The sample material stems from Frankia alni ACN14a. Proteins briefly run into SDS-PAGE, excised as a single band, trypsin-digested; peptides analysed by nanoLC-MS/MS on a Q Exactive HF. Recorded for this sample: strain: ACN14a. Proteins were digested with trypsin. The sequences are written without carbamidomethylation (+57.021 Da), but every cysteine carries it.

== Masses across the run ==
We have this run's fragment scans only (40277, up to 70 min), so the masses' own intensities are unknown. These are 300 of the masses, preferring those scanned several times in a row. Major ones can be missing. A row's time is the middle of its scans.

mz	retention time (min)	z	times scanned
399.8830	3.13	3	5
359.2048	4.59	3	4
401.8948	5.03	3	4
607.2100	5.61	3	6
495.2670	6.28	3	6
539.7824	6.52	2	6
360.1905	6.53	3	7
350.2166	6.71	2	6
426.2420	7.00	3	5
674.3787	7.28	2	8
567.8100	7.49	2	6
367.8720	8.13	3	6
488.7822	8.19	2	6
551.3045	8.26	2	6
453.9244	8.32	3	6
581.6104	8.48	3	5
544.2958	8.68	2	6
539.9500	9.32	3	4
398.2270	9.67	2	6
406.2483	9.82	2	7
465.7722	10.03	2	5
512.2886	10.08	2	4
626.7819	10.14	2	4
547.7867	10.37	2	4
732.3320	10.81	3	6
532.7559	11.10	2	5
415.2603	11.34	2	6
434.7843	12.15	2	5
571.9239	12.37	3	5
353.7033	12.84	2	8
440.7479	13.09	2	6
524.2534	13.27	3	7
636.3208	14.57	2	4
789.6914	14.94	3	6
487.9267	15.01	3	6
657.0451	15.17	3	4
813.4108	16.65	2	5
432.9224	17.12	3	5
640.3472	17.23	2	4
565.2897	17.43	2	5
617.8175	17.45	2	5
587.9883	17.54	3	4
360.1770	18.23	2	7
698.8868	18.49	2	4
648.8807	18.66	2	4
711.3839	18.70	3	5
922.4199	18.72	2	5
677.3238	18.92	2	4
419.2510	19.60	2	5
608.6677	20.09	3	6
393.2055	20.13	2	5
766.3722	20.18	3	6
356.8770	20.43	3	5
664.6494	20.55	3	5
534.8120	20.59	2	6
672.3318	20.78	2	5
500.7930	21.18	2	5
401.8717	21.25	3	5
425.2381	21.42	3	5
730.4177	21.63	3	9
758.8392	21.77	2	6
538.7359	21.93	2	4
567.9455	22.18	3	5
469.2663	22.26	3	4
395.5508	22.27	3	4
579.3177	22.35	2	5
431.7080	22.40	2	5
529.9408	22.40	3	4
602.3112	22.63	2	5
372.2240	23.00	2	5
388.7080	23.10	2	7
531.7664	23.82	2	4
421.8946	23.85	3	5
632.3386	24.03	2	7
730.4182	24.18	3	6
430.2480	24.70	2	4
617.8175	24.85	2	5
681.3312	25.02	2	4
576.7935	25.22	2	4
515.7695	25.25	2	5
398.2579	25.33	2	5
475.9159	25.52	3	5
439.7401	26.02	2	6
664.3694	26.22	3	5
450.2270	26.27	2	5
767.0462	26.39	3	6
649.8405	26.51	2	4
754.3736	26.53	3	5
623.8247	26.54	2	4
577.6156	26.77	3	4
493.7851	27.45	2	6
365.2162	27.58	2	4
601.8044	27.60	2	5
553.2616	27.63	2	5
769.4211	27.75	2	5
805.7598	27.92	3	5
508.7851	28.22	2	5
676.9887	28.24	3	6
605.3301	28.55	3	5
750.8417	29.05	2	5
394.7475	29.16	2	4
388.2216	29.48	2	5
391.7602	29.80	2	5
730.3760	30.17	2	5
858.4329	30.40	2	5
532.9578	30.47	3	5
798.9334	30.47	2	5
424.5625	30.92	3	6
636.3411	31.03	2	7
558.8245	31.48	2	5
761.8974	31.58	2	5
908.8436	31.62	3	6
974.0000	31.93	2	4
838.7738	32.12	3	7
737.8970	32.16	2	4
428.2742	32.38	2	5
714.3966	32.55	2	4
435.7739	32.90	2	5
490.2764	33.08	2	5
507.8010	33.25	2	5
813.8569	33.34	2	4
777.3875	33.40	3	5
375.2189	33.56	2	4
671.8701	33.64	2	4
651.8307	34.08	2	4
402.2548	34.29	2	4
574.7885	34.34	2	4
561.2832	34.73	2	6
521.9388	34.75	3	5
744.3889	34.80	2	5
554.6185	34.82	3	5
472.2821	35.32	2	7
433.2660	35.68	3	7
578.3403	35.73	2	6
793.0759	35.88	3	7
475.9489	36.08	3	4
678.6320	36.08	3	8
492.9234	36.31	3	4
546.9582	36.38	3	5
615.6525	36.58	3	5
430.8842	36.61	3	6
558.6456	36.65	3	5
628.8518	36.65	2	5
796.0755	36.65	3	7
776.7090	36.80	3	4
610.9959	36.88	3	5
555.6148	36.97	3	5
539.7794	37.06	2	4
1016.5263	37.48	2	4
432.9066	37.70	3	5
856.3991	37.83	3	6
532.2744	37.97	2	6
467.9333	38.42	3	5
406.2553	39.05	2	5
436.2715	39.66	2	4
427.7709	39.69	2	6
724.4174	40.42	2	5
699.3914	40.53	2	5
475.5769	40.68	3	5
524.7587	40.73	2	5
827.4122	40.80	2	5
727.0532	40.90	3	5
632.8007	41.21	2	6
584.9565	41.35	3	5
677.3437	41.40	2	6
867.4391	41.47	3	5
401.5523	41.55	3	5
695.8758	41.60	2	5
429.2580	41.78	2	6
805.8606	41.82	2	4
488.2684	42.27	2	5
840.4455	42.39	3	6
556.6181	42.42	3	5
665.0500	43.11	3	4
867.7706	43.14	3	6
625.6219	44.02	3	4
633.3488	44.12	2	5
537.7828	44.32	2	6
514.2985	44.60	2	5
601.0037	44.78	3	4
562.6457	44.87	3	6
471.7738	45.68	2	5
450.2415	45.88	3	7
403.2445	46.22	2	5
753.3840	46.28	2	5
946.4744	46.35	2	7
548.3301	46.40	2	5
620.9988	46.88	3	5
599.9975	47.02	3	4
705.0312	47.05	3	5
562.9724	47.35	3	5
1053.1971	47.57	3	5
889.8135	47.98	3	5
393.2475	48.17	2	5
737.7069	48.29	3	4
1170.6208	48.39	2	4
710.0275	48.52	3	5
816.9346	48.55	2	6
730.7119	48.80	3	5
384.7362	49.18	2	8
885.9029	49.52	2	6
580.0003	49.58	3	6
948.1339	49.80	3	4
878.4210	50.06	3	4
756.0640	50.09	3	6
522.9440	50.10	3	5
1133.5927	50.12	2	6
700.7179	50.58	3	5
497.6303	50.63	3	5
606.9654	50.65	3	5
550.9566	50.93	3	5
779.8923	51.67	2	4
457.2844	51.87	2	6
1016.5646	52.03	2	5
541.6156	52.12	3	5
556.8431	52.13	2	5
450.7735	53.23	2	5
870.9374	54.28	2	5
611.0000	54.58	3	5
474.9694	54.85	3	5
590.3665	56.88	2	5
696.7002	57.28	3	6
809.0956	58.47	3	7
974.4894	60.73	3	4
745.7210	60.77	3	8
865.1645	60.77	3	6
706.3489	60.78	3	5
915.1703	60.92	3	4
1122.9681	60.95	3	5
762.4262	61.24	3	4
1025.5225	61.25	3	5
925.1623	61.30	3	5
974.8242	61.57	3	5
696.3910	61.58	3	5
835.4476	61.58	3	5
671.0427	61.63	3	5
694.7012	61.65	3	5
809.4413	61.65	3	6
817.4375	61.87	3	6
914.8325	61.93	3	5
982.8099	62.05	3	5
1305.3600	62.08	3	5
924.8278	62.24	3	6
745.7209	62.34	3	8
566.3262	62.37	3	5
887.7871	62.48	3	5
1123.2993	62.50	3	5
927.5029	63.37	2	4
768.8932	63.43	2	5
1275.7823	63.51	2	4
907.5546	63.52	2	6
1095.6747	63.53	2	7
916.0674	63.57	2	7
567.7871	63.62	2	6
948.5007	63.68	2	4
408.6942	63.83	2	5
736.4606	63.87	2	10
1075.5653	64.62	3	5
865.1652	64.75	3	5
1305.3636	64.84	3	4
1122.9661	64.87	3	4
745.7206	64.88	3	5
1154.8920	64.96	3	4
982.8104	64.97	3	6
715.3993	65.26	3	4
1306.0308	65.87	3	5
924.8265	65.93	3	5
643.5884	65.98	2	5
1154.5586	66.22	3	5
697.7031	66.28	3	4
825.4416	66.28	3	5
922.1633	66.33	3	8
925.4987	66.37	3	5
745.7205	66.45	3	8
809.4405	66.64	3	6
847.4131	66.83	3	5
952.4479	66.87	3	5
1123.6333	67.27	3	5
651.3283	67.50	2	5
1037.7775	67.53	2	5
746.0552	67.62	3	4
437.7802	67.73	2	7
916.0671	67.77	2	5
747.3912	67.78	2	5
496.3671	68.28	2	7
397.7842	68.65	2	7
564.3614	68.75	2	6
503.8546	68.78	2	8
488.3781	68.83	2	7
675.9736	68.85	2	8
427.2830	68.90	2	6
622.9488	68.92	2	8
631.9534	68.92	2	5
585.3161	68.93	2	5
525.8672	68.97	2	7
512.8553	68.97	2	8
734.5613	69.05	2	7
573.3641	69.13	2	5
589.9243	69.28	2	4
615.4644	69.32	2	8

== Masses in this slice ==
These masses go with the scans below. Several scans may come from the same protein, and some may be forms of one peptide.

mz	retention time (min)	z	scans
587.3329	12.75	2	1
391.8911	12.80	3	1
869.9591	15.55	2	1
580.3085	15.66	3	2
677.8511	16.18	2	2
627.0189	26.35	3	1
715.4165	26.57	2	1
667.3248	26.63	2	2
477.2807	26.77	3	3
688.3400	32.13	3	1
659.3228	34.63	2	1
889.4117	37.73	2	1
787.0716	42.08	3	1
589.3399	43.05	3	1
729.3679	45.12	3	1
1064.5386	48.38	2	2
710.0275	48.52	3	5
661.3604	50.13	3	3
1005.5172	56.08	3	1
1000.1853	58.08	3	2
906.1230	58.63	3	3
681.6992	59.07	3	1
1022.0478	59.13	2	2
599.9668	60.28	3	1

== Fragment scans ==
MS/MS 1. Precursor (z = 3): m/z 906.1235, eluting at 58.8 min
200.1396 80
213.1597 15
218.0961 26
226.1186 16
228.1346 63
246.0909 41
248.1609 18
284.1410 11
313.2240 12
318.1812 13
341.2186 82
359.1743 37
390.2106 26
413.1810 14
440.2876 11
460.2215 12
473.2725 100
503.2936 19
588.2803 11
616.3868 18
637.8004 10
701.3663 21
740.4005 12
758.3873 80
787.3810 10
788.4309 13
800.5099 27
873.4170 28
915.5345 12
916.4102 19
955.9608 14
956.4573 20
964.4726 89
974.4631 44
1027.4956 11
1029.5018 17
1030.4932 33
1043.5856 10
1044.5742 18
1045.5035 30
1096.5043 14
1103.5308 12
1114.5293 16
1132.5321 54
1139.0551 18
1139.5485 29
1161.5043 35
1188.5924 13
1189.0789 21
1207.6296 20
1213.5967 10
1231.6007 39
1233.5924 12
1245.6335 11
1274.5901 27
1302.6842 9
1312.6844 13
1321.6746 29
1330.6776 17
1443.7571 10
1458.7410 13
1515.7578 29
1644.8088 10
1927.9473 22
Assignment: NLLVAFMPWEGHNYEDAIILSQR, 99%
Protein: DNA-directed RNA polymerase subunit beta (rpoB, Q0RRT0)
Labelled peaks: 200.1396 a(2), 213.1597 internal LV, 228.1346 b(2), 284.1410 internal PW, 313.2240 a(3), 318.1812 internal VAF, 341.2186 b(3), 390.2106 y(3), 413.1810 internal PWE, 440.2876 b(4), 503.2936 y(4), 616.3868 y(5), 758.3873 y(13)++, 800.5099 y(7), 915.5345 y(8), 955.9608 y(16)-NH3++, 956.4573 y(16)-NH3++ iso1, 964.4726 y(16)++, 1044.5742 y(9), 1103.5308 y(18)++, 1139.0551 y(19)++, 1139.5485 y(19)++ iso1, 1188.5924 y(20)++, 1207.6296 y(10), 1321.6746 y(11), 1458.7410 y(12), 1515.7578 y(13), 1644.8088 y(14), 1927.9473 y(16)
Likely also present: NMITGAAQMDGAILVVSATDGPMPQTK, 3+, precursor 906.45. Ions: 246.0909 b(2), 248.1609 y(2), 359.1743 b(3), 460.2215 b(4), 473.2725 y(4), 588.2803 b(6), 701.3663 y(6), 787.3810 b(8), 873.4170 y(8), 974.4631 y(9), 1045.5035 y(10), 1132.5321 y(11), 1161.5043 b(12), 1231.6007 y(12), 1274.5901 b(13), 1330.6776 y(13), 1443.7571 y(14)

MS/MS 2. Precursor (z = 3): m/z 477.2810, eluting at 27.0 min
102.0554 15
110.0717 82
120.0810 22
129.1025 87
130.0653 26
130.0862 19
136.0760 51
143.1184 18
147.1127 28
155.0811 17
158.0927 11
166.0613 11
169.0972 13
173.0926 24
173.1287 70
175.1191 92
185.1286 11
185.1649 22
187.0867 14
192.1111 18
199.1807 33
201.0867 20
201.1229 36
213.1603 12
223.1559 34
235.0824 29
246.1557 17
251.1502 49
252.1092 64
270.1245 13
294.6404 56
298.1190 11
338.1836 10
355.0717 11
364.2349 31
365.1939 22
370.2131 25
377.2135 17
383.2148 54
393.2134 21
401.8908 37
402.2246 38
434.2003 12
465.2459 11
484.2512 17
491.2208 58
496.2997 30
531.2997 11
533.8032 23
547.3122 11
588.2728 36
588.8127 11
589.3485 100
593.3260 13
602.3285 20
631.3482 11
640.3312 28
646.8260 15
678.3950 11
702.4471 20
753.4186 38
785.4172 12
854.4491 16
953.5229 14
Assignment: LLHLVDDKIHAR, 99%
Protein: DNA-directed RNA polymerase subunit beta (rpoB, Q0RRT0)
Labelled peaks: 110.0717 immonium H, 158.0927 y(1)-NH3, 175.1191 y(1), 192.1111 y(3)++, 199.1807 a(2), 246.1557 y(2), 364.2349 b(3), 370.2131 y(6)++, 383.2148 y(3), 401.8908 y(10)+++, 402.2246 y(10)+++ iso1, 465.2459 internal HLVD, 496.2997 y(4), 533.8032 y(9)++, 593.3260 y(10)-H2O++, 602.3285 y(10)++, 854.4491 y(7), 953.5229 y(8)

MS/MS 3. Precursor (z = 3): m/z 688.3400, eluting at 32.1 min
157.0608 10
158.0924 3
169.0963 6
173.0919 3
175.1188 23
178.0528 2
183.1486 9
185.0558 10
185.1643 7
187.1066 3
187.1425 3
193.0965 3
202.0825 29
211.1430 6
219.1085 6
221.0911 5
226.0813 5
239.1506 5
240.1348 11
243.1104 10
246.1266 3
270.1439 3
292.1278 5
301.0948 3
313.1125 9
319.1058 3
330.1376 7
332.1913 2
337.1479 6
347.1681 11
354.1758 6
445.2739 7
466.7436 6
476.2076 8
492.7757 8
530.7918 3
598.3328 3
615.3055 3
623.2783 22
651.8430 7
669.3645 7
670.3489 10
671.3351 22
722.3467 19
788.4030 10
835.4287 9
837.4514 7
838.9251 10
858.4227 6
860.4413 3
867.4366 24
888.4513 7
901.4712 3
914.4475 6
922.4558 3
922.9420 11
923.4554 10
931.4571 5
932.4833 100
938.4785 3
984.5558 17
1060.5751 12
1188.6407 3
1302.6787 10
Assignment: SNQGTCINQKPIVFEGDR, 99%
Protein: DNA-directed RNA polymerase subunit beta (rpoB, Q0RRT0)
Labelled peaks: 158.0924 y(1)-NH3, 175.1188 y(1), 183.1486 internal PI-CO, 185.0558 b(2)-NH3, 202.0825 b(2), 211.1430 internal PI, 243.1104 internal NQ, 301.0948 internal GTC-H2O, 313.1125 b(3)-NH3, 319.1058 internal GTC, 330.1376 b(3), 347.1681 y(3), 466.7436 y(8)++, 476.2076 y(4), 530.7918 y(9)++, 623.2783 y(5), 651.8430 y(11)++, 671.3351 b(12)++, 722.3467 y(6), 788.4030 y(13)++, 835.4287 y(7), 838.9251 y(14)++, 858.4227 y(15)-H2O++, 867.4366 y(15)++, 922.4558 y(16)-H2O++, 922.9420 y(16)-NH3++, 931.4571 y(16)++, 932.4833 y(8), 1060.5751 y(9), 1188.6407 y(10), 1302.6787 y(11)

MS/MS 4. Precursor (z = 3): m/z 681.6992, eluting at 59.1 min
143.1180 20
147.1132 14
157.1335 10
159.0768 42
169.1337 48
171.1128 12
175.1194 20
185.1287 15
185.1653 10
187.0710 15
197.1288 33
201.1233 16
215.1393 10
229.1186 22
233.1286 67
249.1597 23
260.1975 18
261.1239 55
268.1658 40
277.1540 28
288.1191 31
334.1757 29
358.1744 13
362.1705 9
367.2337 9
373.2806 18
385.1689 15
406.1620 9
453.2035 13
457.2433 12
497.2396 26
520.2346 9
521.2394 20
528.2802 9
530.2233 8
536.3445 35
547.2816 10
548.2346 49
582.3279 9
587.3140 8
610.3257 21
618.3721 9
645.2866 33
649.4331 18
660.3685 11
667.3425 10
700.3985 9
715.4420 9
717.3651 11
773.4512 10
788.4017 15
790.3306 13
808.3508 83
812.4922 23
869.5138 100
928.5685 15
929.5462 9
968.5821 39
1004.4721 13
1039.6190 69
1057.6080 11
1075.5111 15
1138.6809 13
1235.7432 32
Assignment: TGEPYPYPVAVGYIYILK, 99%
Protein: DNA-directed RNA polymerase subunit beta (rpoB, Q0RRT0)
Labelled peaks: 143.1180 internal VA-CO, 147.1132 y(1), 159.0768 b(2), 169.1337 internal PV-CO, 171.1128 internal VA, 187.0710 internal GE, 197.1288 internal PV, 233.1286 internal PY-CO, 249.1597 internal YI-CO, 260.1975 y(2), 261.1239 internal PY, 268.1658 internal PVA, 277.1540 internal YI, 288.1191 b(3), 334.1757 internal GYI, 358.1744 internal PYP, 367.2337 internal PVAV, 373.2806 y(3), 385.1689 b(4), 457.2433 internal PYPV, 497.2396 internal GYIY, 521.2394 internal PYPY, 528.2802 internal PYPVA, 530.2233 b(5)-H2O, 536.3445 y(4), 548.2346 b(5), 618.3721 y(11)++, 645.2866 b(6), 649.4331 y(5), 717.3651 internal PYPYPV, 808.3508 b(7), 812.4922 y(6), 869.5138 y(7), 968.5821 y(8), 1004.4721 b(9), 1039.6190 y(9), 1075.5111 b(10), 1138.6809 y(10), 1235.7432 y(11)

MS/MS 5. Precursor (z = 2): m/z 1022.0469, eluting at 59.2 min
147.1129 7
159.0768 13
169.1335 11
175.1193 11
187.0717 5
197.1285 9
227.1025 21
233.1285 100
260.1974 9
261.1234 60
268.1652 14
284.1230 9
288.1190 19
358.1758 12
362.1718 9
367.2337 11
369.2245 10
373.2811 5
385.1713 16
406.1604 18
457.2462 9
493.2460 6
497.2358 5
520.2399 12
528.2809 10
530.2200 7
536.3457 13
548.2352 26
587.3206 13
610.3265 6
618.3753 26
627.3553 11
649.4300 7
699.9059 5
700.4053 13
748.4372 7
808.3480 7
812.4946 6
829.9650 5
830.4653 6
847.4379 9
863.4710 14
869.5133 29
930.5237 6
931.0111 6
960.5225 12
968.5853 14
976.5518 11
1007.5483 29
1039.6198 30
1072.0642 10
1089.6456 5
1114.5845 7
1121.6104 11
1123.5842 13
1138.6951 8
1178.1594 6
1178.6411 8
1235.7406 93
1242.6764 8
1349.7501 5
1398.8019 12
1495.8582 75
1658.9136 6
Same neutral mass as scan 4, at another charge and at about the same time. Shared peaks include scan 4's y(5), y(6), y(7), y(8), y(9), y(10), y(11) and y(11)++.
Assignment: TGEPYPYPVAVGYIYILK, 99%
Protein: DNA-directed RNA polymerase subunit beta (rpoB, Q0RRT0)
Labelled peaks: 147.1129 y(1), 159.0768 b(2), 169.1335 internal PV-CO, 187.0717 internal GE, 197.1285 internal PV, 227.1025 internal EP, 233.1285 internal PY-CO, 260.1974 y(2), 261.1234 internal PY, 268.1652 internal PVA, 284.1230 internal GEP, 288.1190 b(3), 358.1758 internal PYP, 367.2337 internal PVAV, 373.2811 y(3), 385.1713 b(4), 457.2462 internal PYPV, 520.2399 a(5), 528.2809 internal PYPVA, 530.2200 b(5)-H2O, 536.3457 y(4), 548.2352 b(5), 587.3206 internal PVAVGY, 618.3753 y(11)++, 627.3553 internal PYPVAV, 649.4300 y(5), 699.9059 y(12)++, 748.4372 y(13)++, 808.3480 b(7), 812.4946 y(6), 829.9650 y(14)++, 830.4653 y(14)++ iso1, 869.5133 y(7), 968.5853 y(8), 1039.6198 y(9), 1138.6951 y(10), 1235.7406 y(11), 1398.8019 y(12), 1495.8582 y(13), 1658.9136 y(14)

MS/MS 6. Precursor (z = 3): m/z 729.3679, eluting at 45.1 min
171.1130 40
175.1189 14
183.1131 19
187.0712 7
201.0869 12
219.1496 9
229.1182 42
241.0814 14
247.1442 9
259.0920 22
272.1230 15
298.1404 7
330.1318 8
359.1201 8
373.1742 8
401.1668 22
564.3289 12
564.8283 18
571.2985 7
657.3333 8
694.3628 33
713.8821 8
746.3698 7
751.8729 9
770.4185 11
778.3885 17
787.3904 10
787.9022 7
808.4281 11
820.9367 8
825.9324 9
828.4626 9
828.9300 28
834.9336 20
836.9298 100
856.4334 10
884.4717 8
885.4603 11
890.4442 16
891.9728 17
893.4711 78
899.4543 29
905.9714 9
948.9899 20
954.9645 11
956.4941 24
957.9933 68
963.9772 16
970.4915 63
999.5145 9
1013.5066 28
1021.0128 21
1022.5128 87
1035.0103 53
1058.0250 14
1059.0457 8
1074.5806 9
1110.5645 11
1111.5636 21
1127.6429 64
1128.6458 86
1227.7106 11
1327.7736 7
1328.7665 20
Assignment: AAEELGIDLSRREPSSVEEV, 99%
Protein: DNA-directed RNA polymerase subunit beta (rpoB, Q0RRT0)
Labelled peaks: 171.1130 internal LG, 201.0869 internal AE, 229.1182 y(2)-H2O, 241.0814 internal EE-H2O, 259.0920 internal EE, 272.1230 b(3), 330.1318 internal AEE, 373.1742 a(4), 401.1668 b(4), 694.3628 y(12)++, 751.8729 y(13)++, 836.9298 y(15)++, 856.4334 b(16)++, 884.4717 y(16)-H2O++, 893.4711 y(16)++, 905.9714 b(17)++, 948.9899 y(17)-H2O++, 957.9933 y(17)++, 970.4915 b(18)++, 1022.5128 y(18)++, 1035.0103 b(19)++, 1058.0250 y(19)++

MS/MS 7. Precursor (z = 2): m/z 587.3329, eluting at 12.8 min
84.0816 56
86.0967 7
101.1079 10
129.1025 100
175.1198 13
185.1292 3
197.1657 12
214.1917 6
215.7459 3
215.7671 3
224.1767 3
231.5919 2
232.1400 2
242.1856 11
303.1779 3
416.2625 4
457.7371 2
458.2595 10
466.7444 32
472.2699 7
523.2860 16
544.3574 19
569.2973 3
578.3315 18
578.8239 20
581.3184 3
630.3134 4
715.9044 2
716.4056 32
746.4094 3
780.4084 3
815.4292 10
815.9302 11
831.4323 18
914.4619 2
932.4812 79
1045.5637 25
Assignment: KITDGDKLAGR, 99%
Protein: DNA-directed RNA polymerase subunit beta (rpoB, Q0RRT0)
Labelled peaks: 84.0816 immonium K-NH3, 86.0967 immonium L/I, 101.1079 a(1), 175.1198 y(1), 185.1292 internal LA, 214.1917 a(2), 224.1767 b(2)-H2O, 232.1400 y(2), 242.1856 b(2), 303.1779 y(3), 416.2625 y(4), 457.7371 y(9)-H2O++, 458.2595 b(4), 466.7444 y(9)++, 523.2860 y(10)++, 544.3574 y(5), 578.3315 prec-H2O++, 578.8239 prec-NH3++, 630.3134 b(6), 716.4056 y(7), 831.4323 y(8), 914.4619 y(9)-H2O, 932.4812 y(9), 1045.5637 y(10)

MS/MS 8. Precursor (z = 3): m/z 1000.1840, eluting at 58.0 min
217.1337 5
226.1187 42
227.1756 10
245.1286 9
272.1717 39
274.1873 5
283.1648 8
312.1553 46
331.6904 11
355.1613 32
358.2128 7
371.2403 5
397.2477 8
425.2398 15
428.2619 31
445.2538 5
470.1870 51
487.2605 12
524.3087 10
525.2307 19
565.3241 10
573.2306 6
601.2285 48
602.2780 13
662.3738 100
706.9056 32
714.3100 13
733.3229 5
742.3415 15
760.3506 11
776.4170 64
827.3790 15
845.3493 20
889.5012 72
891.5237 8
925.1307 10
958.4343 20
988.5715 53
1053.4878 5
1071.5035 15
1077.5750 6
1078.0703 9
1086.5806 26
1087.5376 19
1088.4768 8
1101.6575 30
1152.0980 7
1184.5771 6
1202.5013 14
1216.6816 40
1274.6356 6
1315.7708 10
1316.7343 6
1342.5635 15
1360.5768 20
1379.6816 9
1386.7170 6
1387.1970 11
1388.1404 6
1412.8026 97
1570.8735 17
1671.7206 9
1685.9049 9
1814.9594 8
Assignment: ILPQEDMPFLEDGTPVDIVLNPHGVPR, 99%
Protein: DNA-directed RNA polymerase subunit beta (rpoB, Q0RRT0)
Labelled peaks: 217.1337 internal PF-CO, 226.1187 internal PQ, 227.1756 b(2), 245.1286 internal PF, 272.1717 y(2), 283.1648 y(5)++, 312.1553 internal PVD, 331.6904 y(6)++, 355.1613 internal PQE, 358.2128 internal PFL, 371.2403 y(3), 425.2398 internal PVDI, 428.2619 y(4), 445.2538 y(8)++, 470.1870 internal PQED, 524.3087 internal PVDIV, 565.3241 y(5), 601.2285 internal PQEDM, 662.3738 y(6), 706.9056 y(13)++, 776.4170 y(7), 889.5012 y(8), 988.5715 y(9), 1077.5750 y(20)-H2O++, 1078.0703 y(20)-NH3++, 1086.5806 y(20)++, 1101.6575 y(10), 1152.0980 y(21)++, 1216.6816 y(11), 1412.8026 y(13), 1570.8735 y(15), 1685.9049 y(16)

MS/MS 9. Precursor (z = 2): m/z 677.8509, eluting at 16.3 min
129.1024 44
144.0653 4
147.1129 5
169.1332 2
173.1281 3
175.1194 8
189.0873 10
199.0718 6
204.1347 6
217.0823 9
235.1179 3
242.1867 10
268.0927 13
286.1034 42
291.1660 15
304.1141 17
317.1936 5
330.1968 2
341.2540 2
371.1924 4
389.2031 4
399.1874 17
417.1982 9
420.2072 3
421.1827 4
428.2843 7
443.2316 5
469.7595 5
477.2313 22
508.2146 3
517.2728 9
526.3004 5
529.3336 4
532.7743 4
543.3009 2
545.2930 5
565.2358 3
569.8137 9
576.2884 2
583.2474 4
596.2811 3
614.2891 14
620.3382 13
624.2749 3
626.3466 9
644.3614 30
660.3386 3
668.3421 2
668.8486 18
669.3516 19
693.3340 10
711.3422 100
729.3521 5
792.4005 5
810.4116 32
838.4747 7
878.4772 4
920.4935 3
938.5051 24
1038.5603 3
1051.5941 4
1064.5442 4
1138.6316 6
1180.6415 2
Assignment: DTSLKVPHGESGK, 99%
Protein: DNA-directed RNA polymerase subunit beta (rpoB, Q0RRT0)
Labelled peaks: 129.1024 y(1)-H2O, 147.1129 y(1), 189.0873 a(2), 199.0718 b(2)-H2O, 204.1347 y(2), 217.0823 b(2), 235.1179 internal PH, 286.1034 b(3)-H2O, 291.1660 y(3), 304.1141 b(3), 389.2031 a(4), 399.1874 b(4)-H2O, 417.1982 b(4), 420.2072 y(4), 421.1827 internal PHGE, 428.2843 internal SLKV, 469.7595 y(9)++, 477.2313 y(5), 508.2146 internal PHGES, 526.3004 y(10)++, 532.7743 b(10)++, 545.2930 b(5), 565.2358 internal PHGESG, 569.8137 y(11)++, 576.2884 b(11)++, 596.2811 y(6)-H2O, 614.2891 y(6), 620.3382 y(12)++, 626.3466 b(6)-H2O, 644.3614 b(6), 668.8486 prec-H2O++, 669.3516 prec-H2O++ iso1, 693.3340 y(7)-H2O, 711.3422 y(7), 792.4005 y(8)-H2O, 810.4116 y(8), 878.4772 b(8), 920.4935 y(9)-H2O, 938.5051 y(9), 1051.5941 y(10), 1064.5442 b(10), 1138.6316 y(11)
Likely also present: IKVERPDAEAAR, 2+, precursor 677.88. Ions: 175.1194 y(1), 242.1867 b(2), 317.1936 y(3), 341.2540 b(3), 517.2728 y(5), 729.3521 y(7), 838.4747 b(7), 1038.5603 b(9)

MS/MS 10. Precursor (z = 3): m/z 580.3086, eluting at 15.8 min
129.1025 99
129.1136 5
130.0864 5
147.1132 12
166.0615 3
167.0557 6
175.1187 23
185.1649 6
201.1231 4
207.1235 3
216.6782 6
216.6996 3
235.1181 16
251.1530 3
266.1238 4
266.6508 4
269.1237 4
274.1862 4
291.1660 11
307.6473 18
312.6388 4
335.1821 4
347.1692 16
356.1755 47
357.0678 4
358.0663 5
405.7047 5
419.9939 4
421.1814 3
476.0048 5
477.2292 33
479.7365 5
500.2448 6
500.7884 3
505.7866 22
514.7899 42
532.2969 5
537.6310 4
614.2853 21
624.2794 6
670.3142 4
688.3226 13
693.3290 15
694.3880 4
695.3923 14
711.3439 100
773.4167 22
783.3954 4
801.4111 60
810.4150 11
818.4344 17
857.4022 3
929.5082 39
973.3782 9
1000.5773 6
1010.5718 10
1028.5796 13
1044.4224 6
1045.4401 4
Against scan 9, this peptide measures about 384.22 Da heavier. Recurring here: that scan's y(1), y(3), y(5), y(6), y(7) and y(8). Shifted by that mass: scan 9's b(3) to 688.3226 (b(6) here), b(4) to 801.4111 (b(7) here), b(5) to 929.5082 (b(8) here), b(6) to 1028.5796 (b(9) here).
Assignment: EVRDTSLKVPHGESGK, 99%
Protein: DNA-directed RNA polymerase subunit beta (rpoB, Q0RRT0)
Labelled peaks: 129.1025 y(1)-H2O, 129.1136 immonium R, 130.0864 y(1)-NH3, 147.1132 y(1), 201.1231 a(2), 207.1235 internal PH-CO, 235.1181 internal PH, 291.1660 y(3), 307.6473 y(6)++, 347.1692 y(7)-H2O++, 356.1755 y(7)++, 405.7047 y(8)++, 421.1814 internal PHGE, 477.2292 y(5), 500.2448 b(4), 505.7866 b(9)-H2O++, 514.7899 b(9)++, 614.2853 y(6), 670.3142 b(6)-H2O, 688.3226 b(6), 693.3290 y(7)-H2O, 711.3439 y(7), 773.4167 a(7), 783.3954 b(7)-H2O, 801.4111 b(7), 810.4150 y(8), 929.5082 b(8), 1000.5773 a(9), 1010.5718 b(9)-H2O, 1028.5796 b(9)

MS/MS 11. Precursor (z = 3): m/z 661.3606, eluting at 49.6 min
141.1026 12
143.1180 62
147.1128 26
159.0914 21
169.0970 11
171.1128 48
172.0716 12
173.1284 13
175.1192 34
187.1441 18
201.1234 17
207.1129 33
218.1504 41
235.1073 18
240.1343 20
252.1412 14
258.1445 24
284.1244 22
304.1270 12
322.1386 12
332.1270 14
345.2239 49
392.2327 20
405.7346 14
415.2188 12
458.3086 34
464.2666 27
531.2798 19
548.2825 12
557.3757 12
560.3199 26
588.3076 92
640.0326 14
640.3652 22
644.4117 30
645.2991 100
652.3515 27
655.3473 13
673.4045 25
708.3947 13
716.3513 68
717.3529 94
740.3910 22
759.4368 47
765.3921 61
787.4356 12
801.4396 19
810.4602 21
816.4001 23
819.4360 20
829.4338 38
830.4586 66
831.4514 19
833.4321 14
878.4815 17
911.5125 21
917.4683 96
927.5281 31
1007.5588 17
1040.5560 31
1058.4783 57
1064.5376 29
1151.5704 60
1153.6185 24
Assignment: RM(ox)NIGQILETHLGWVAK, 99%
Protein: DNA-directed RNA polymerase subunit beta (rpoB, Q0RRT0)
Labelled peaks: 147.1128 y(1), 159.0914 immonium W, 201.1234 y(2)-NH3, 218.1504 y(2), 405.7346 y(7)++, 415.2188 b(7)++, 560.3199 y(5), 652.3515 b(6)-CH4SO, 673.4045 y(6), 716.3513 b(6), 740.3910 b(13)++, 801.4396 a(7), 810.4602 y(7), 829.4338 b(7), 831.4514 y(15)-NH3++, 833.4321 b(14)++, 911.5125 y(8), 1007.5588 b(9)-CH4SO, 1040.5560 y(9)
Likely also present: TLYHADELDPADSVAVLR, 3+, precursor 662.34. Ions: 175.1192 y(1), 458.3086 y(4), 557.3757 y(5), 644.4117 y(6), 759.4368 y(7), 927.5281 y(9), 1058.4783 b(9)

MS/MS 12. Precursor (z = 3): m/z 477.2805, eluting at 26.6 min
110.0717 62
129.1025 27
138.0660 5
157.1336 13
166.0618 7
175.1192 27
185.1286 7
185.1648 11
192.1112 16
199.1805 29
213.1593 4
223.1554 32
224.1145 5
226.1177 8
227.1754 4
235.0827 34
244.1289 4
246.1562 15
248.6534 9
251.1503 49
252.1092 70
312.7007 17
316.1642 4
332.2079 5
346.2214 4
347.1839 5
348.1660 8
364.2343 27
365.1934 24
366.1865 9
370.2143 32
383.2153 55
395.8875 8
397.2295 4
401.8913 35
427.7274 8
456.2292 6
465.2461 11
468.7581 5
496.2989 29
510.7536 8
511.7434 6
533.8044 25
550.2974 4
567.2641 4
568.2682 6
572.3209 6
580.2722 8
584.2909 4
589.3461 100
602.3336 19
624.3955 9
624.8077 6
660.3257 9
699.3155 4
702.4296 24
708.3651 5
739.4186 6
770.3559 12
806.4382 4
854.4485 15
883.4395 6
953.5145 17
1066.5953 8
The same precursor as scan 2 and at about the same time. The peaks in common include scan 2's y(3)++, y(4), y(6)++, y(7), y(8), y(9)++, y(10)++ and y(10)+++.
Assignment: LLHLVDDKIHAR, 99%
Protein: DNA-directed RNA polymerase subunit beta (rpoB, Q0RRT0)
Labelled peaks: 110.0717 immonium H, 175.1192 y(1), 185.1648 internal LV-CO, 192.1112 y(3)++, 199.1805 a(2), 213.1593 internal LV, 223.1554 internal LH-CO, 227.1754 b(2), 244.1289 internal DK, 246.1562 y(2), 248.6534 y(4)++, 251.1503 internal LH, 312.7007 y(5)++, 346.2214 b(3)-H2O, 364.2343 b(3), 366.1865 y(3)-NH3, 370.2143 y(6)++, 383.2153 y(3), 401.8913 y(10)+++, 427.7274 y(7)++, 465.2461 internal HLVD, 496.2989 y(4), 533.8044 y(9)++, 602.3336 y(10)++, 624.3955 y(5), 739.4186 y(6), 806.4382 b(7), 854.4485 y(7), 953.5145 y(8), 1066.5953 y(9)
Likely also present: LALDHLADQSGHR, 3+, precursor 478.25. Ions: 185.1286 b(2), 456.2292 y(4), 550.2974 b(5), 584.2909 y(5), 699.3155 y(6), 770.3559 y(7), 883.4395 y(8)

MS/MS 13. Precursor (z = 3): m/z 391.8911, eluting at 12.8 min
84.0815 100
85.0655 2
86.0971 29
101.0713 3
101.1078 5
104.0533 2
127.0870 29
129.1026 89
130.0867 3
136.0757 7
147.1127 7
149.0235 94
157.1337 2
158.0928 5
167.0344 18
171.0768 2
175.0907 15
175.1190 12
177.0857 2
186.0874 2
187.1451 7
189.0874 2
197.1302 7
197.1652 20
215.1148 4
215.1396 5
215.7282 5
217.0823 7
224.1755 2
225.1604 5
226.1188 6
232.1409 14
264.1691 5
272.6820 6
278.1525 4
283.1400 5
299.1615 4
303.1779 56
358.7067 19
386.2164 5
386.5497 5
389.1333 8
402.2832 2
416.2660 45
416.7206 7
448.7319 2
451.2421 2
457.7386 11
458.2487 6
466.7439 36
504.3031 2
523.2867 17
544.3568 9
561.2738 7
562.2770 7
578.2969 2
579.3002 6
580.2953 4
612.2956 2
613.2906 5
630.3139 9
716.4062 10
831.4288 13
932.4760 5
The same neutral mass as scan 7, at another charge and at about the same time. Recurring here: that scan's y(3), y(4), y(5), y(7), y(8), y(9), y(9)++ and y(10)++.
Assignment: KITDGDKLAGR, 99%
Protein: DNA-directed RNA polymerase subunit beta (rpoB, Q0RRT0)
Labelled peaks: 84.0815 immonium K-NH3, 86.0971 immonium L/I, 101.1078 a(1), 158.0928 y(1)-NH3, 175.1190 y(1), 215.1148 y(2)-NH3, 224.1755 b(2)-H2O, 225.1604 b(2)-NH3, 232.1409 y(2), 264.1691 y(5)-NH3++, 272.6820 y(5)++, 303.1779 y(3), 358.7067 y(7)++, 386.2164 prec-NH3+++, 386.5497 prec-NH3+++ iso1, 389.1333 internal TDGD, 416.2660 y(4), 457.7386 y(9)-H2O++, 466.7439 y(9)++, 523.2867 y(10)++, 544.3568 y(5), 612.2956 b(6)-H2O, 630.3139 b(6), 716.4062 y(7), 831.4288 y(8), 932.4760 y(9)

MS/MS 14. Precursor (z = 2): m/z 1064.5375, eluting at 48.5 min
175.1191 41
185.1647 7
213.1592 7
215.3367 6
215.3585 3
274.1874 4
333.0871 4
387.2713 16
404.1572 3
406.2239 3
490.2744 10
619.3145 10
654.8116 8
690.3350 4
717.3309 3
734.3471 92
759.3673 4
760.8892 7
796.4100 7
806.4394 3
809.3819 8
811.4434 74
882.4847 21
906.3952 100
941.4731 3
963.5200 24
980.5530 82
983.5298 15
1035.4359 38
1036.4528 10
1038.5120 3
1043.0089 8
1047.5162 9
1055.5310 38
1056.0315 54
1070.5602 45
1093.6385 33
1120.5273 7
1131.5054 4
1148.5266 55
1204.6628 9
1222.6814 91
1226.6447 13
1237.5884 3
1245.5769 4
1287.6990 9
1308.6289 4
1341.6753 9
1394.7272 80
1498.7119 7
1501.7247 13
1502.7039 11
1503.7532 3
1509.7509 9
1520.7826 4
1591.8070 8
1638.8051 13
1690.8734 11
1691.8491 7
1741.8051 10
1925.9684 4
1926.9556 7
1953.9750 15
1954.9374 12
Assignment: VFSREDGDELPPGVNELVR, 99%
Protein: DNA-directed RNA polymerase subunit beta (rpoB, Q0RRT0)
Labelled peaks: 175.1191 y(1), 185.1647 internal LV-CO, 213.1592 internal LV, 274.1874 y(2), 387.2713 y(3), 490.2744 b(4), 619.3145 b(5), 734.3471 b(6), 906.3952 b(8), 941.4731 y(17)++, 963.5200 y(9)-NH3, 980.5530 y(9), 1035.4359 b(9), 1055.5310 prec-H2O++, 1056.0315 prec-NH3++, 1093.6385 y(10), 1120.5273 a(10), 1131.5054 b(10)-NH3, 1148.5266 b(10), 1204.6628 y(11)-H2O, 1222.6814 y(11), 1245.5769 b(11), 1394.7272 y(13), 1498.7119 b(14), 1509.7509 y(14), 1638.8051 y(15), 1741.8051 b(16)

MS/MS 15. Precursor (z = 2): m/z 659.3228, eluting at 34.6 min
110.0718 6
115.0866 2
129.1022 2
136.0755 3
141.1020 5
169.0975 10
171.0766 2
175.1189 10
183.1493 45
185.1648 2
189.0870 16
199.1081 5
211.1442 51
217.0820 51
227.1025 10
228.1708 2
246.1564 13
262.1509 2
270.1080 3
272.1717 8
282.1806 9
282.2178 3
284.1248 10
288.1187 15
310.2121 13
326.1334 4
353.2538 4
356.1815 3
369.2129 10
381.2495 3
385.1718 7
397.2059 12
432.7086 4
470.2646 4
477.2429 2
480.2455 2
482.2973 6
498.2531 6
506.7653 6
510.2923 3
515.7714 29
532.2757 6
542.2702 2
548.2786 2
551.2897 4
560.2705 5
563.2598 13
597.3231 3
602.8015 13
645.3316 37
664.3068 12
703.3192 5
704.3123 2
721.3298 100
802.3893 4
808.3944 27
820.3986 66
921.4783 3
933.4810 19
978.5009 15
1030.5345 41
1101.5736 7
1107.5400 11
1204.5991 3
Assignment: SEAPLVGTGMEAR, 90%
Protein: DNA-directed RNA polymerase subunit beta (rpoB, Q0RRT0)
Labelled peaks: 141.1020 internal AP-CO, 169.0975 internal AP, 175.1189 y(1), 189.0870 a(2), 217.0820 b(2), 246.1564 y(2), 270.1080 b(3)-H2O, 282.1806 internal APL, 288.1187 b(3), 310.2121 internal PLV, 381.2495 internal APLV, 385.1718 b(4), 470.2646 a(5), 480.2455 b(5)-H2O, 498.2531 b(5), 506.7653 y(10)-H2O++, 515.7714 y(10)++, 551.2897 y(11)++, 563.2598 y(5), 597.3231 b(6), 664.3068 y(6), 703.3192 y(7)-H2O, 721.3298 y(7), 802.3893 y(8)-H2O, 820.3986 y(8), 933.4810 y(9), 1030.5345 y(10), 1101.5736 y(11)
Likely also present: IPEGIYPAGSSAR, 2+, precursor 659.34. Ions: 211.1442 b(2), 397.2059 b(4), 477.2429 y(5), 510.2923 b(5), 548.2786 y(6), 645.3316 y(7), 808.3944 y(8), 921.4783 y(9), 978.5009 y(10), 1107.5400 y(11), 1204.5991 y(12)

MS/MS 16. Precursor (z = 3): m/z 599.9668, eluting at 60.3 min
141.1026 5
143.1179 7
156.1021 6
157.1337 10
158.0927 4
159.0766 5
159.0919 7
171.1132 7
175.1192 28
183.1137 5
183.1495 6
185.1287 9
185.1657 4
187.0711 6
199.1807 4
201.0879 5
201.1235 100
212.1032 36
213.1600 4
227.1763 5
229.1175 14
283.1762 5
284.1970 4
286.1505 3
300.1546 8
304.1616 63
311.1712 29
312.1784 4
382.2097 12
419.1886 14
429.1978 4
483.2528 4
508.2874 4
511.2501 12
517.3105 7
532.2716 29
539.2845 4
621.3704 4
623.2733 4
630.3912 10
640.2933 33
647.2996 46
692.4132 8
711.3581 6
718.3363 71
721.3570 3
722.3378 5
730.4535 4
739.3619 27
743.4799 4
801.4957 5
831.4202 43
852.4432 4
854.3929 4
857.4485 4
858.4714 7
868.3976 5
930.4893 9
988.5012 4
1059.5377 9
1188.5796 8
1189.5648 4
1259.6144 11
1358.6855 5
Assignment: DIPNVAEEVLADLDER, 99%
Protein: DNA-directed RNA polymerase subunit beta (rpoB, Q0RRT0)
Labelled peaks: 157.1337 internal LA-CO, 158.0927 y(1)-NH3, 159.0766 internal AD-CO, 175.1192 y(1), 185.1287 internal LA, 185.1657 internal VL-CO, 187.0711 internal AD, 201.0879 internal AE, 201.1235 a(2), 212.1032 internal PN, 213.1600 internal VL, 229.1175 b(2), 284.1970 internal VLA, 286.1505 y(2)-H2O, 304.1616 y(2), 311.1712 internal PNV, 382.2097 internal PNVA, 419.1886 y(3), 429.1978 internal VAEE, 511.2501 internal PNVAE, 532.2716 y(4), 539.2845 b(5), 640.2933 internal PNVAEE, 647.2996 y(5), 718.3363 y(6), 721.3570 b(7)-H2O, 722.3378 b(7)-NH3, 739.3619 b(7), 831.4202 y(7), 868.3976 b(8), 930.4893 y(8), 1059.5377 y(9), 1188.5796 y(10), 1259.6144 y(11), 1358.6855 y(12)
Likely also present: AVEATVEAVALLLSALAR, 3+, precursor 599.69. Ions: 171.1132 b(2), 300.1546 b(3), 517.3105 y(5), 630.3912 y(6), 743.4799 y(7)

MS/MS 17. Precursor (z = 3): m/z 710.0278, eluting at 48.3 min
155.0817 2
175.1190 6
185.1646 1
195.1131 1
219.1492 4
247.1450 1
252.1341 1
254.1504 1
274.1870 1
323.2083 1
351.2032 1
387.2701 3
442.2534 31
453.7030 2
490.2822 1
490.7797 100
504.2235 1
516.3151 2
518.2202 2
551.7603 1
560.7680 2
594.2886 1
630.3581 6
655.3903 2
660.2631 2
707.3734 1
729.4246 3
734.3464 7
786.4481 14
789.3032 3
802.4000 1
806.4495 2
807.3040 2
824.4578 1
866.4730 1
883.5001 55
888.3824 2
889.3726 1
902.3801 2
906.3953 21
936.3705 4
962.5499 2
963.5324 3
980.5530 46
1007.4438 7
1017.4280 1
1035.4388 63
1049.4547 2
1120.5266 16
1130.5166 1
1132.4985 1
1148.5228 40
Same neutral mass as scan 14, at another charge and at about the same time. Recurring here: scan 14's b(6), b(8), b(9), b(10), y(1), y(2), y(3) and y(9).
Assignment: VFSREDGDELPPGVNELVR, 99%
Protein: DNA-directed RNA polymerase subunit beta (rpoB, Q0RRT0)
Labelled peaks: 155.0817 internal PG, 175.1190 y(1), 195.1131 internal PP, 219.1492 a(2), 247.1450 b(2), 252.1341 internal PPG, 254.1504 internal PGV, 274.1870 y(2), 351.2032 internal PPGV, 387.2701 y(3), 442.2534 y(8)++, 453.7030 b(8)++, 490.2822 b(4), 490.7797 y(9)++, 516.3151 y(4), 518.2202 b(9)++, 594.2886 internal PPGVNE, 630.3581 y(5), 729.4246 y(6), 734.3464 b(6), 786.4481 y(7), 866.4730 y(8)-NH3, 883.5001 y(8), 888.3824 b(8)-H2O, 889.3726 b(8)-NH3, 906.3953 b(8), 962.5499 y(9)-H2O, 963.5324 y(9)-NH3, 980.5530 y(9), 1007.4438 a(9), 1017.4280 b(9)-H2O, 1035.4388 b(9), 1120.5266 a(10), 1130.5166 b(10)-H2O, 1148.5228 b(10)

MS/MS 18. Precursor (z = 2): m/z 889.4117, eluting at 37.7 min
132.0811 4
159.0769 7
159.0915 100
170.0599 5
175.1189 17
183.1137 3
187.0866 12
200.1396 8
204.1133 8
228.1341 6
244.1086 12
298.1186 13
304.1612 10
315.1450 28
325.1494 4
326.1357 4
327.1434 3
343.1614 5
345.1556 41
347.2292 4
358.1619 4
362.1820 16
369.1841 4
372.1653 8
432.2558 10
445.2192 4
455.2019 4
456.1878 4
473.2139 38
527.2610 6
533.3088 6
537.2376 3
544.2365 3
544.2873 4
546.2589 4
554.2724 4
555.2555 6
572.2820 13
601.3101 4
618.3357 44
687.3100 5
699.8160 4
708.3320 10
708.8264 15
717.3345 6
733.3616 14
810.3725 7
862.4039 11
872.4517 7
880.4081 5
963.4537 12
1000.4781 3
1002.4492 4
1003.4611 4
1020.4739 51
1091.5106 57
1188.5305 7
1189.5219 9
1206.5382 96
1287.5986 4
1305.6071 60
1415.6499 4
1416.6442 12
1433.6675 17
Assignment: TGWQVDAGTEDWKER, 99%
Protein: DNA-directed RNA polymerase subunit beta (rpoB, Q0RRT0)
Labelled peaks: 159.0769 b(2), 159.0915 immonium W, 175.1189 y(1), 200.1396 internal QV-CO, 228.1341 internal QV, 244.1086 internal GW, 304.1612 y(2), 315.1450 internal WQ, 327.1434 b(3)-H2O, 343.1614 internal QVD, 345.1556 b(3), 372.1653 internal GWQ, 432.2558 y(3), 445.2192 a(4), 455.2019 b(4)-H2O, 456.1878 b(4)-NH3, 473.2139 b(4), 544.2873 a(5), 546.2589 y(9)++, 554.2724 b(5)-H2O, 555.2555 b(5)-NH3, 572.2820 b(5), 601.3101 y(4)-NH3, 618.3357 y(4), 687.3100 b(6), 708.3320 y(12)-H2O++, 708.8264 y(12)-NH3++, 717.3345 y(12)++, 733.3616 y(5), 810.3725 y(13)++, 862.4039 y(6), 880.4081 prec-H2O++, 963.4537 y(7), 1020.4739 y(8), 1091.5106 y(9), 1188.5305 y(10)-H2O, 1189.5219 y(10)-NH3, 1206.5382 y(10), 1287.5986 y(11)-H2O, 1305.6071 y(11), 1415.6499 y(12)-H2O, 1416.6442 y(12)-NH3, 1433.6675 y(12)

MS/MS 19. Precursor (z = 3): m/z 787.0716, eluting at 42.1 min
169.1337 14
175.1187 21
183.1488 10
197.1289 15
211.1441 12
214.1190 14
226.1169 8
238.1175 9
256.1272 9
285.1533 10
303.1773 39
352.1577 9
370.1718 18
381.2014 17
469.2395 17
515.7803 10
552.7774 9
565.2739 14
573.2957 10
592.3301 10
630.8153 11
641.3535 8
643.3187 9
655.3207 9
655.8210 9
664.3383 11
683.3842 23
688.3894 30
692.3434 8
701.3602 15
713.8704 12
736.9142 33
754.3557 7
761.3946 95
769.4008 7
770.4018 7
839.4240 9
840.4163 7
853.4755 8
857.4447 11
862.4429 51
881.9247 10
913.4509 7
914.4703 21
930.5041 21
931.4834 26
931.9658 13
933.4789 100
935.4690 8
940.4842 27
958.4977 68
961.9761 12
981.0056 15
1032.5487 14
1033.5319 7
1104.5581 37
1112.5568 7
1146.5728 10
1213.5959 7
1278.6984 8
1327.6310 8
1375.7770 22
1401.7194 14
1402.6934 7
Assignment: LRGIGADSSTPGTNVATPVFDGAR, 99%
Protein: DNA-directed RNA polymerase subunit beta (rpoB, Q0RRT0)
Labelled peaks: 169.1337 internal PV-CO, 175.1187 y(1), 197.1289 internal PV, 214.1190 internal NV, 238.1175 internal TPG-H2O, 256.1272 internal TPG, 285.1533 internal NVA, 303.1773 y(3), 370.1718 internal PGTN, 381.2014 y(7)++, 469.2395 internal PGTNV, 565.2739 y(5), 655.3207 b(14)-H2O++, 655.8210 b(14)-NH3++, 664.3383 y(6), 683.3842 b(7), 701.3602 y(14)++, 713.8704 b(15)++, 761.3946 y(7), 840.4163 b(9)-NH3, 857.4447 b(9), 862.4429 y(8), 930.5041 a(10), 933.4789 y(9), 940.4842 b(10)-H2O, 958.4977 b(10), 1032.5487 y(10), 1112.5568 b(12), 1401.7194 y(14)

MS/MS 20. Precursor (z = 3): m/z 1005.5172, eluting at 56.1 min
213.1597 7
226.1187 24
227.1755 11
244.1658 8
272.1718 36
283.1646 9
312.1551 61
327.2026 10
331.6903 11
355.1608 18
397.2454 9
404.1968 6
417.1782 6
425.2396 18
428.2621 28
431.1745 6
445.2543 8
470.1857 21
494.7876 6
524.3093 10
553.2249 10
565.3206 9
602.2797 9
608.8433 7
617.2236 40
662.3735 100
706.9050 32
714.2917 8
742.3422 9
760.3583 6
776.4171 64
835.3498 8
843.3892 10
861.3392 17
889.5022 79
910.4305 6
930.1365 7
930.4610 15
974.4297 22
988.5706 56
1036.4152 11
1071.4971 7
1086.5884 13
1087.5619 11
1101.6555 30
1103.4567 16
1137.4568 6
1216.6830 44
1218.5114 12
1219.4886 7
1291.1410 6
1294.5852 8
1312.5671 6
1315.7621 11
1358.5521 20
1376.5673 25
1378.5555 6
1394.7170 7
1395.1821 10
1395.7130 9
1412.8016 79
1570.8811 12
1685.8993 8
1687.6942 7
Relative to scan 8, this peptide measures about 16.00 Da heavier. The peaks in common include that scan's y(8)++, y(9), y(10), y(11), y(13), y(13)++, y(15) and y(16).
Assignment: ILPQEDM(ox)PFLEDGTPVDIVLNPHGVPR, 99%
Protein: DNA-directed RNA polymerase subunit beta (rpoB, Q0RRT0)
Labelled peaks: 213.1597 internal IV, 226.1187 internal PQ, 227.1755 b(2), 272.1718 y(2), 283.1646 y(5)++, 312.1551 internal PVD, 327.2026 internal VLN, 331.6903 y(6)++, 355.1608 internal PQE, 425.2396 internal PVDI, 428.2621 y(4), 445.2543 y(8)++, 470.1857 internal PQED, 494.7876 y(9)++, 524.3093 internal PVDIV, 565.3206 y(5), 602.2797 internal PFLED, 608.8433 y(11)++, 617.2236 internal PQEDM(ox), 662.3735 y(6), 706.9050 y(13)++, 776.4171 y(7), 843.3892 b(7), 889.5022 y(8), 988.5706 y(9), 1101.6555 y(10), 1216.6830 y(11), 1412.8016 y(13), 1570.8811 y(15), 1685.8993 y(16)

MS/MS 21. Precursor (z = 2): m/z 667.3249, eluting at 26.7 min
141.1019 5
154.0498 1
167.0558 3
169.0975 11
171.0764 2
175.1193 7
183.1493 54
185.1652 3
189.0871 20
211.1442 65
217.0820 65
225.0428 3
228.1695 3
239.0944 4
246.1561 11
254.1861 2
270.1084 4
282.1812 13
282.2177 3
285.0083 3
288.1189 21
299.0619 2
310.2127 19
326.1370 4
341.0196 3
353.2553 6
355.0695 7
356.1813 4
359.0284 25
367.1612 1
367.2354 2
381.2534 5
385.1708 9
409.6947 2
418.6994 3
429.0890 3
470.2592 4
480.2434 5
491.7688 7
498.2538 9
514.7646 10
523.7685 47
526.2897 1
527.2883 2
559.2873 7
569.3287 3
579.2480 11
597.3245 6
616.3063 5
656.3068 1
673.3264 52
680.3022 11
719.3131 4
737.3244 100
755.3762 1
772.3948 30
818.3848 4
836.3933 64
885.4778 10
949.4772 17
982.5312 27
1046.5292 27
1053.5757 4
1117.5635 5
Compared with scan 15, the neutral mass is about 16.00 Da heavier. Shared peaks include scan 15's b(2), b(3), b(4), b(5), b(6), y(1) and y(2). Moved by the same mass: scan 15's y(6) to 680.3022, y(7) to 737.3244, y(8) to 836.3933, y(9) to 949.4772, y(10) to 1046.5292.
Assignment: SEAPLVGTGM(ox)EAR, 99%
Protein: DNA-directed RNA polymerase subunit beta (rpoB, Q0RRT0)
Labelled peaks: 141.1019 internal AP-CO, 169.0975 internal AP, 175.1193 y(1), 183.1493 internal PL-CO, 189.0871 a(2), 211.1442 internal PL, 217.0820 b(2), 246.1561 y(2), 270.1084 b(3)-H2O, 282.1812 internal APL, 288.1189 b(3), 310.2127 internal PLV, 367.1612 b(4)-H2O, 367.2354 internal PLVG, 385.1708 b(4), 409.6947 y(8)-H2O++, 418.6994 y(8)++, 470.2592 a(5), 480.2434 b(5)-H2O, 491.7688 y(10)-CH4SO++, 498.2538 b(5), 514.7646 y(10)-H2O++, 523.7685 y(10)++, 527.2883 y(11)-CH4SO++, 559.2873 y(11)++, 569.3287 a(6), 597.3245 b(6), 616.3063 y(6)-CH4SO, 673.3264 y(7)-CH4SO, 680.3022 y(6), 719.3131 y(7)-H2O, 737.3244 y(7), 772.3948 y(8)-CH4SO, 818.3848 y(8)-H2O, 836.3933 y(8), 885.4778 y(9)-CH4SO, 949.4772 y(9), 982.5312 y(10)-CH4SO, 1046.5292 y(10), 1117.5635 y(11)

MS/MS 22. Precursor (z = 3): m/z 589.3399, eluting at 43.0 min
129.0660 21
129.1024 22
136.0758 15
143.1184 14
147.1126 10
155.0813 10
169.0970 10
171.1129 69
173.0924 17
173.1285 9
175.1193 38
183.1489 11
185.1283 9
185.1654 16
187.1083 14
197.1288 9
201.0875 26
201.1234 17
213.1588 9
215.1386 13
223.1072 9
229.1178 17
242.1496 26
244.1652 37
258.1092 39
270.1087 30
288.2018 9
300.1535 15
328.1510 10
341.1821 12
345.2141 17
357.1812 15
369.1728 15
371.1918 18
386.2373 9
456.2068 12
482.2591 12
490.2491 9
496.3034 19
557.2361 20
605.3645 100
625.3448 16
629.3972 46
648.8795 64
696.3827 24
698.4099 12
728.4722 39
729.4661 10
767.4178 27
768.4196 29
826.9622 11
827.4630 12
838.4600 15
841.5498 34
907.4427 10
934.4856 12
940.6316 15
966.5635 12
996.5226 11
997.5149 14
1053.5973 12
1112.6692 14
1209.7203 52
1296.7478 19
Assignment: IGAEVSPGDVLVGKVTPK, 99%
Protein: DNA-directed RNA polymerase subunit beta (rpoB, Q0RRT0)
Labelled peaks: 129.0660 internal GA, 129.1024 y(1)-H2O, 143.1184 a(2), 147.1126 y(1), 155.0813 internal PG, 169.0970 internal VS-H2O, 171.1129 b(2), 173.0924 internal AE-CO, 173.1285 internal VT-CO, 185.1654 internal VL-CO, 187.1083 internal VS, 201.0875 internal AE, 201.1234 internal VT, 213.1588 internal VL, 229.1178 internal EV, 242.1496 b(3), 244.1652 y(2), 258.1092 internal GAE, 270.1087 internal PGD, 300.1535 internal AEV, 341.1821 internal VSPG, 345.2141 y(3), 371.1918 b(4), 386.2373 internal GKVT, 482.2591 internal PGDVL, 605.3645 y(12)++, 629.3972 y(6), 648.8795 y(13)++, 698.4099 y(14)++, 728.4722 y(7), 826.9622 y(17)++, 827.4630 y(17)++ iso1, 841.5498 y(8), 907.4427 b(10)-H2O, 1112.6692 y(11), 1209.7203 y(12), 1296.7478 y(13)
Likely also present: CPADLPLGTAAAEAHLR, 3+, precursor 588.30. Ions: 175.1193 y(1), 288.2018 y(2), 557.2361 b(5), 625.3448 y(5), 696.3827 y(6), 767.4178 y(7), 996.5226 y(10)

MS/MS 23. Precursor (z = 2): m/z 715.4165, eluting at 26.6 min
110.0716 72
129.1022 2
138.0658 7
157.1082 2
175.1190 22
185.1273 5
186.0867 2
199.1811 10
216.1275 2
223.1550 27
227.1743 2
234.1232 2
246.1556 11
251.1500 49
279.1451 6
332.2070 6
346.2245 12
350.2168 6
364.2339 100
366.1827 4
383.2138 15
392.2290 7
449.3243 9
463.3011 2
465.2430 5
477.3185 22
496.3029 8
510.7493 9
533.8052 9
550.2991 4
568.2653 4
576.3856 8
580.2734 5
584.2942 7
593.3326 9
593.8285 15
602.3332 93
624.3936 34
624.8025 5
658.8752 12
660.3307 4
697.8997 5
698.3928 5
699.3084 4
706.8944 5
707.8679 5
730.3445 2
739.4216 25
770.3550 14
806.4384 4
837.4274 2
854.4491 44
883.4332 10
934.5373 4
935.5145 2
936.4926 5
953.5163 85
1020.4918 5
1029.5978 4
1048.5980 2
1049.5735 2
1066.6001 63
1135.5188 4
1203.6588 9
The same neutral mass as scan 12, in a different charge state and at about the same time. Shared peaks include scan 12's y(4), y(5), y(6), y(7), y(8), y(9), y(9)++ and y(10)++.
Assignment: LLHLVDDKIHAR, 99%
Protein: DNA-directed RNA polymerase subunit beta (rpoB, Q0RRT0)
Labelled peaks: 110.0716 immonium H, 157.1082 y(1)-H2O, 175.1190 y(1), 199.1811 a(2), 223.1550 internal LH-CO, 227.1743 b(2), 246.1556 y(2), 251.1500 internal LH, 346.2245 b(3)-H2O, 350.2168 internal HLV, 364.2339 b(3), 383.2138 y(3), 449.3243 a(4), 463.3011 internal LHLV, 465.2430 internal HLVD, 477.3185 b(4), 496.3029 y(4), 533.8052 y(9)++, 576.3856 b(5), 593.3326 y(10)-H2O++, 602.3332 y(10)++, 624.3936 y(5), 658.8752 y(11)++, 739.4216 y(6), 806.4384 b(7), 837.4274 y(7)-NH3, 854.4491 y(7), 934.5373 b(8), 935.5145 y(8)-H2O, 936.4926 y(8)-NH3, 953.5163 y(8), 1048.5980 y(9)-H2O, 1049.5735 y(9)-NH3, 1066.6001 y(9), 1203.6588 y(10)

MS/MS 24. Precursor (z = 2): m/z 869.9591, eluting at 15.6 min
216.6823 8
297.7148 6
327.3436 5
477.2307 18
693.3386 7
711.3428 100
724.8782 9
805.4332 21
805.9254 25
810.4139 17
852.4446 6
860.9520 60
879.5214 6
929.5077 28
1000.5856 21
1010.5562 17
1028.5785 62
Same neutral mass as scan 10, in a different charge state and at about the same time. Recurring here: that scan's b(8), b(9), y(5), y(7) and y(8).
Assignment: EVRDTSLKVPHGESGK, 90%
Protein: DNA-directed RNA polymerase subunit beta (rpoB, Q0RRT0)
Labelled peaks: 477.2307 y(5), 693.3386 y(7)-H2O, 711.3428 y(7), 724.8782 b(13)++, 805.4332 y(15)++, 810.4139 y(8), 860.9520 prec-H2O++, 929.5077 b(8), 1000.5856 a(9), 1010.5562 b(9)-H2O, 1028.5785 b(9)

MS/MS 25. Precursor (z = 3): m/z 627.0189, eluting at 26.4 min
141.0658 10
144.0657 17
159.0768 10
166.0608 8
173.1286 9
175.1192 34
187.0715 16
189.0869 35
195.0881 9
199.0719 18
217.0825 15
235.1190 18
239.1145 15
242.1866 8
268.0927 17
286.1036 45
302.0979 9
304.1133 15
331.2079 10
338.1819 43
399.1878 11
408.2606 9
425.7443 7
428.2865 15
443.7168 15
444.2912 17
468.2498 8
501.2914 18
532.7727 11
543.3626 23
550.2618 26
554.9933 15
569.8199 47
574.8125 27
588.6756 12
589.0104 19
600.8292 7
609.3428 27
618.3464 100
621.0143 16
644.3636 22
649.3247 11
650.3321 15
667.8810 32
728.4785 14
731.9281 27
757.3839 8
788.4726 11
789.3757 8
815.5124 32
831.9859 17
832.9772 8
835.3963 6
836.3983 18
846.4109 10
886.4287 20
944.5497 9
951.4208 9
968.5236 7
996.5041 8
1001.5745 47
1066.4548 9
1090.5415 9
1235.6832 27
Compared with scan 9, this peptide measures about 524.35 Da heavier. Shared peaks include that scan's b(2), b(3), b(6) and b(10)++. Moved by the same mass: scan 9's y(2) to 728.4785 (y(7) here), y(3) to 815.5124 (y(8) here), y(4) to 944.5497 (y(9) here), y(5) to 1001.5745 (y(10) here), y(7) to 1235.6832 (y(12) here).
Assignment: DTSLKVPHGESGKVIGVR, 99%
Protein: DNA-directed RNA polymerase subunit beta (rpoB, Q0RRT0)
Labelled peaks: 159.0768 internal GE-CO, 175.1192 y(1), 187.0715 internal GE, 189.0869 a(2), 195.0881 internal HG, 199.0719 b(2)-H2O, 217.0825 b(2), 235.1190 internal PH, 242.1866 internal LK, 286.1036 b(3)-H2O, 304.1133 b(3), 331.2079 y(3), 399.1878 b(4)-H2O, 408.2606 y(8)++, 428.2865 internal SLKV, 444.2912 y(4), 468.2498 b(9)++, 501.2914 y(10)++, 532.7727 b(10)++, 543.3626 y(5), 554.9933 y(16)+++, 569.8199 y(11)++, 588.6756 y(17)+++, 589.0104 y(17)+++ iso1, 609.3428 y(12)-H2O++, 618.3464 y(12)++, 621.0143 prec-H2O+++, 644.3636 b(6), 667.8810 y(13)++, 728.4785 y(7), 731.9281 y(14)++, 788.4726 y(15)++, 815.5124 y(8), 831.9859 y(16)++, 944.5497 y(9), 1001.5745 y(10), 1235.6832 y(12)

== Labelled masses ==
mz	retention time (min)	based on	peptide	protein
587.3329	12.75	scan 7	KITDGDKLAGR	rpoB
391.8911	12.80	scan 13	KITDGDKLAGR	rpoB
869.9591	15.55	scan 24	EVRDTSLKVPHGESGK	rpoB
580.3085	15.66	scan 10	EVRDTSLKVPHGESGK	rpoB
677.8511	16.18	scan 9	DTSLKVPHGESGK	rpoB
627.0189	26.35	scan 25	DTSLKVPHGESGKVIGVR	rpoB
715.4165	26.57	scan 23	LLHLVDDKIHAR	rpoB
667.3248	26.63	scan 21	SEAPLVGTGM(ox)EAR	rpoB
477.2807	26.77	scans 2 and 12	LLHLVDDKIHAR	rpoB
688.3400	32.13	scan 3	SNQGTCINQKPIVFEGDR	rpoB
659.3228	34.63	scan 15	SEAPLVGTGMEAR	rpoB
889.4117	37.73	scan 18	TGWQVDAGTEDWKER	rpoB
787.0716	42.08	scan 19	LRGIGADSSTPGTNVATPVFDGAR	rpoB
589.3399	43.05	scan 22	IGAEVSPGDVLVGKVTPK	rpoB
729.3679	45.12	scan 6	AAEELGIDLSRREPSSVEEV	rpoB
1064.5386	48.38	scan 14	VFSREDGDELPPGVNELVR	rpoB
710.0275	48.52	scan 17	VFSREDGDELPPGVNELVR	rpoB
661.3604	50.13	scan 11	RM(ox)NIGQILETHLGWVAK	rpoB
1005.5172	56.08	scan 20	ILPQEDM(ox)PFLEDGTPVDIVLNPHGVPR	rpoB
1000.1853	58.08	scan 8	ILPQEDMPFLEDGTPVDIVLNPHGVPR	rpoB
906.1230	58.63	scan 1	NLLVAFMPWEGHNYEDAIILSQR	rpoB
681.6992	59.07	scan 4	TGEPYPYPVAVGYIYILK	rpoB
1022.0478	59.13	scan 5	TGEPYPYPVAVGYIYILK	rpoB
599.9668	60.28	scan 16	DIPNVAEEVLADLDER	rpoB

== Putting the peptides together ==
- Scans 1, 2, 3, 4, 5, 6, 7, 8, 9, 10, 11, 12, 13, 14, 15, 16, 17, 18, 19, 20, 21, 22, 23, 24 and 25: 17 peptides of DNA-directed RNA polymerase subunit beta (rpoB, Q0RRT0). These scans cover residues 587-599, 644-661, 684-706, 738-753, 758-775, 797-836, 844-854, 864-946, 980-1009 and 1122-1141 of its 1141 residues.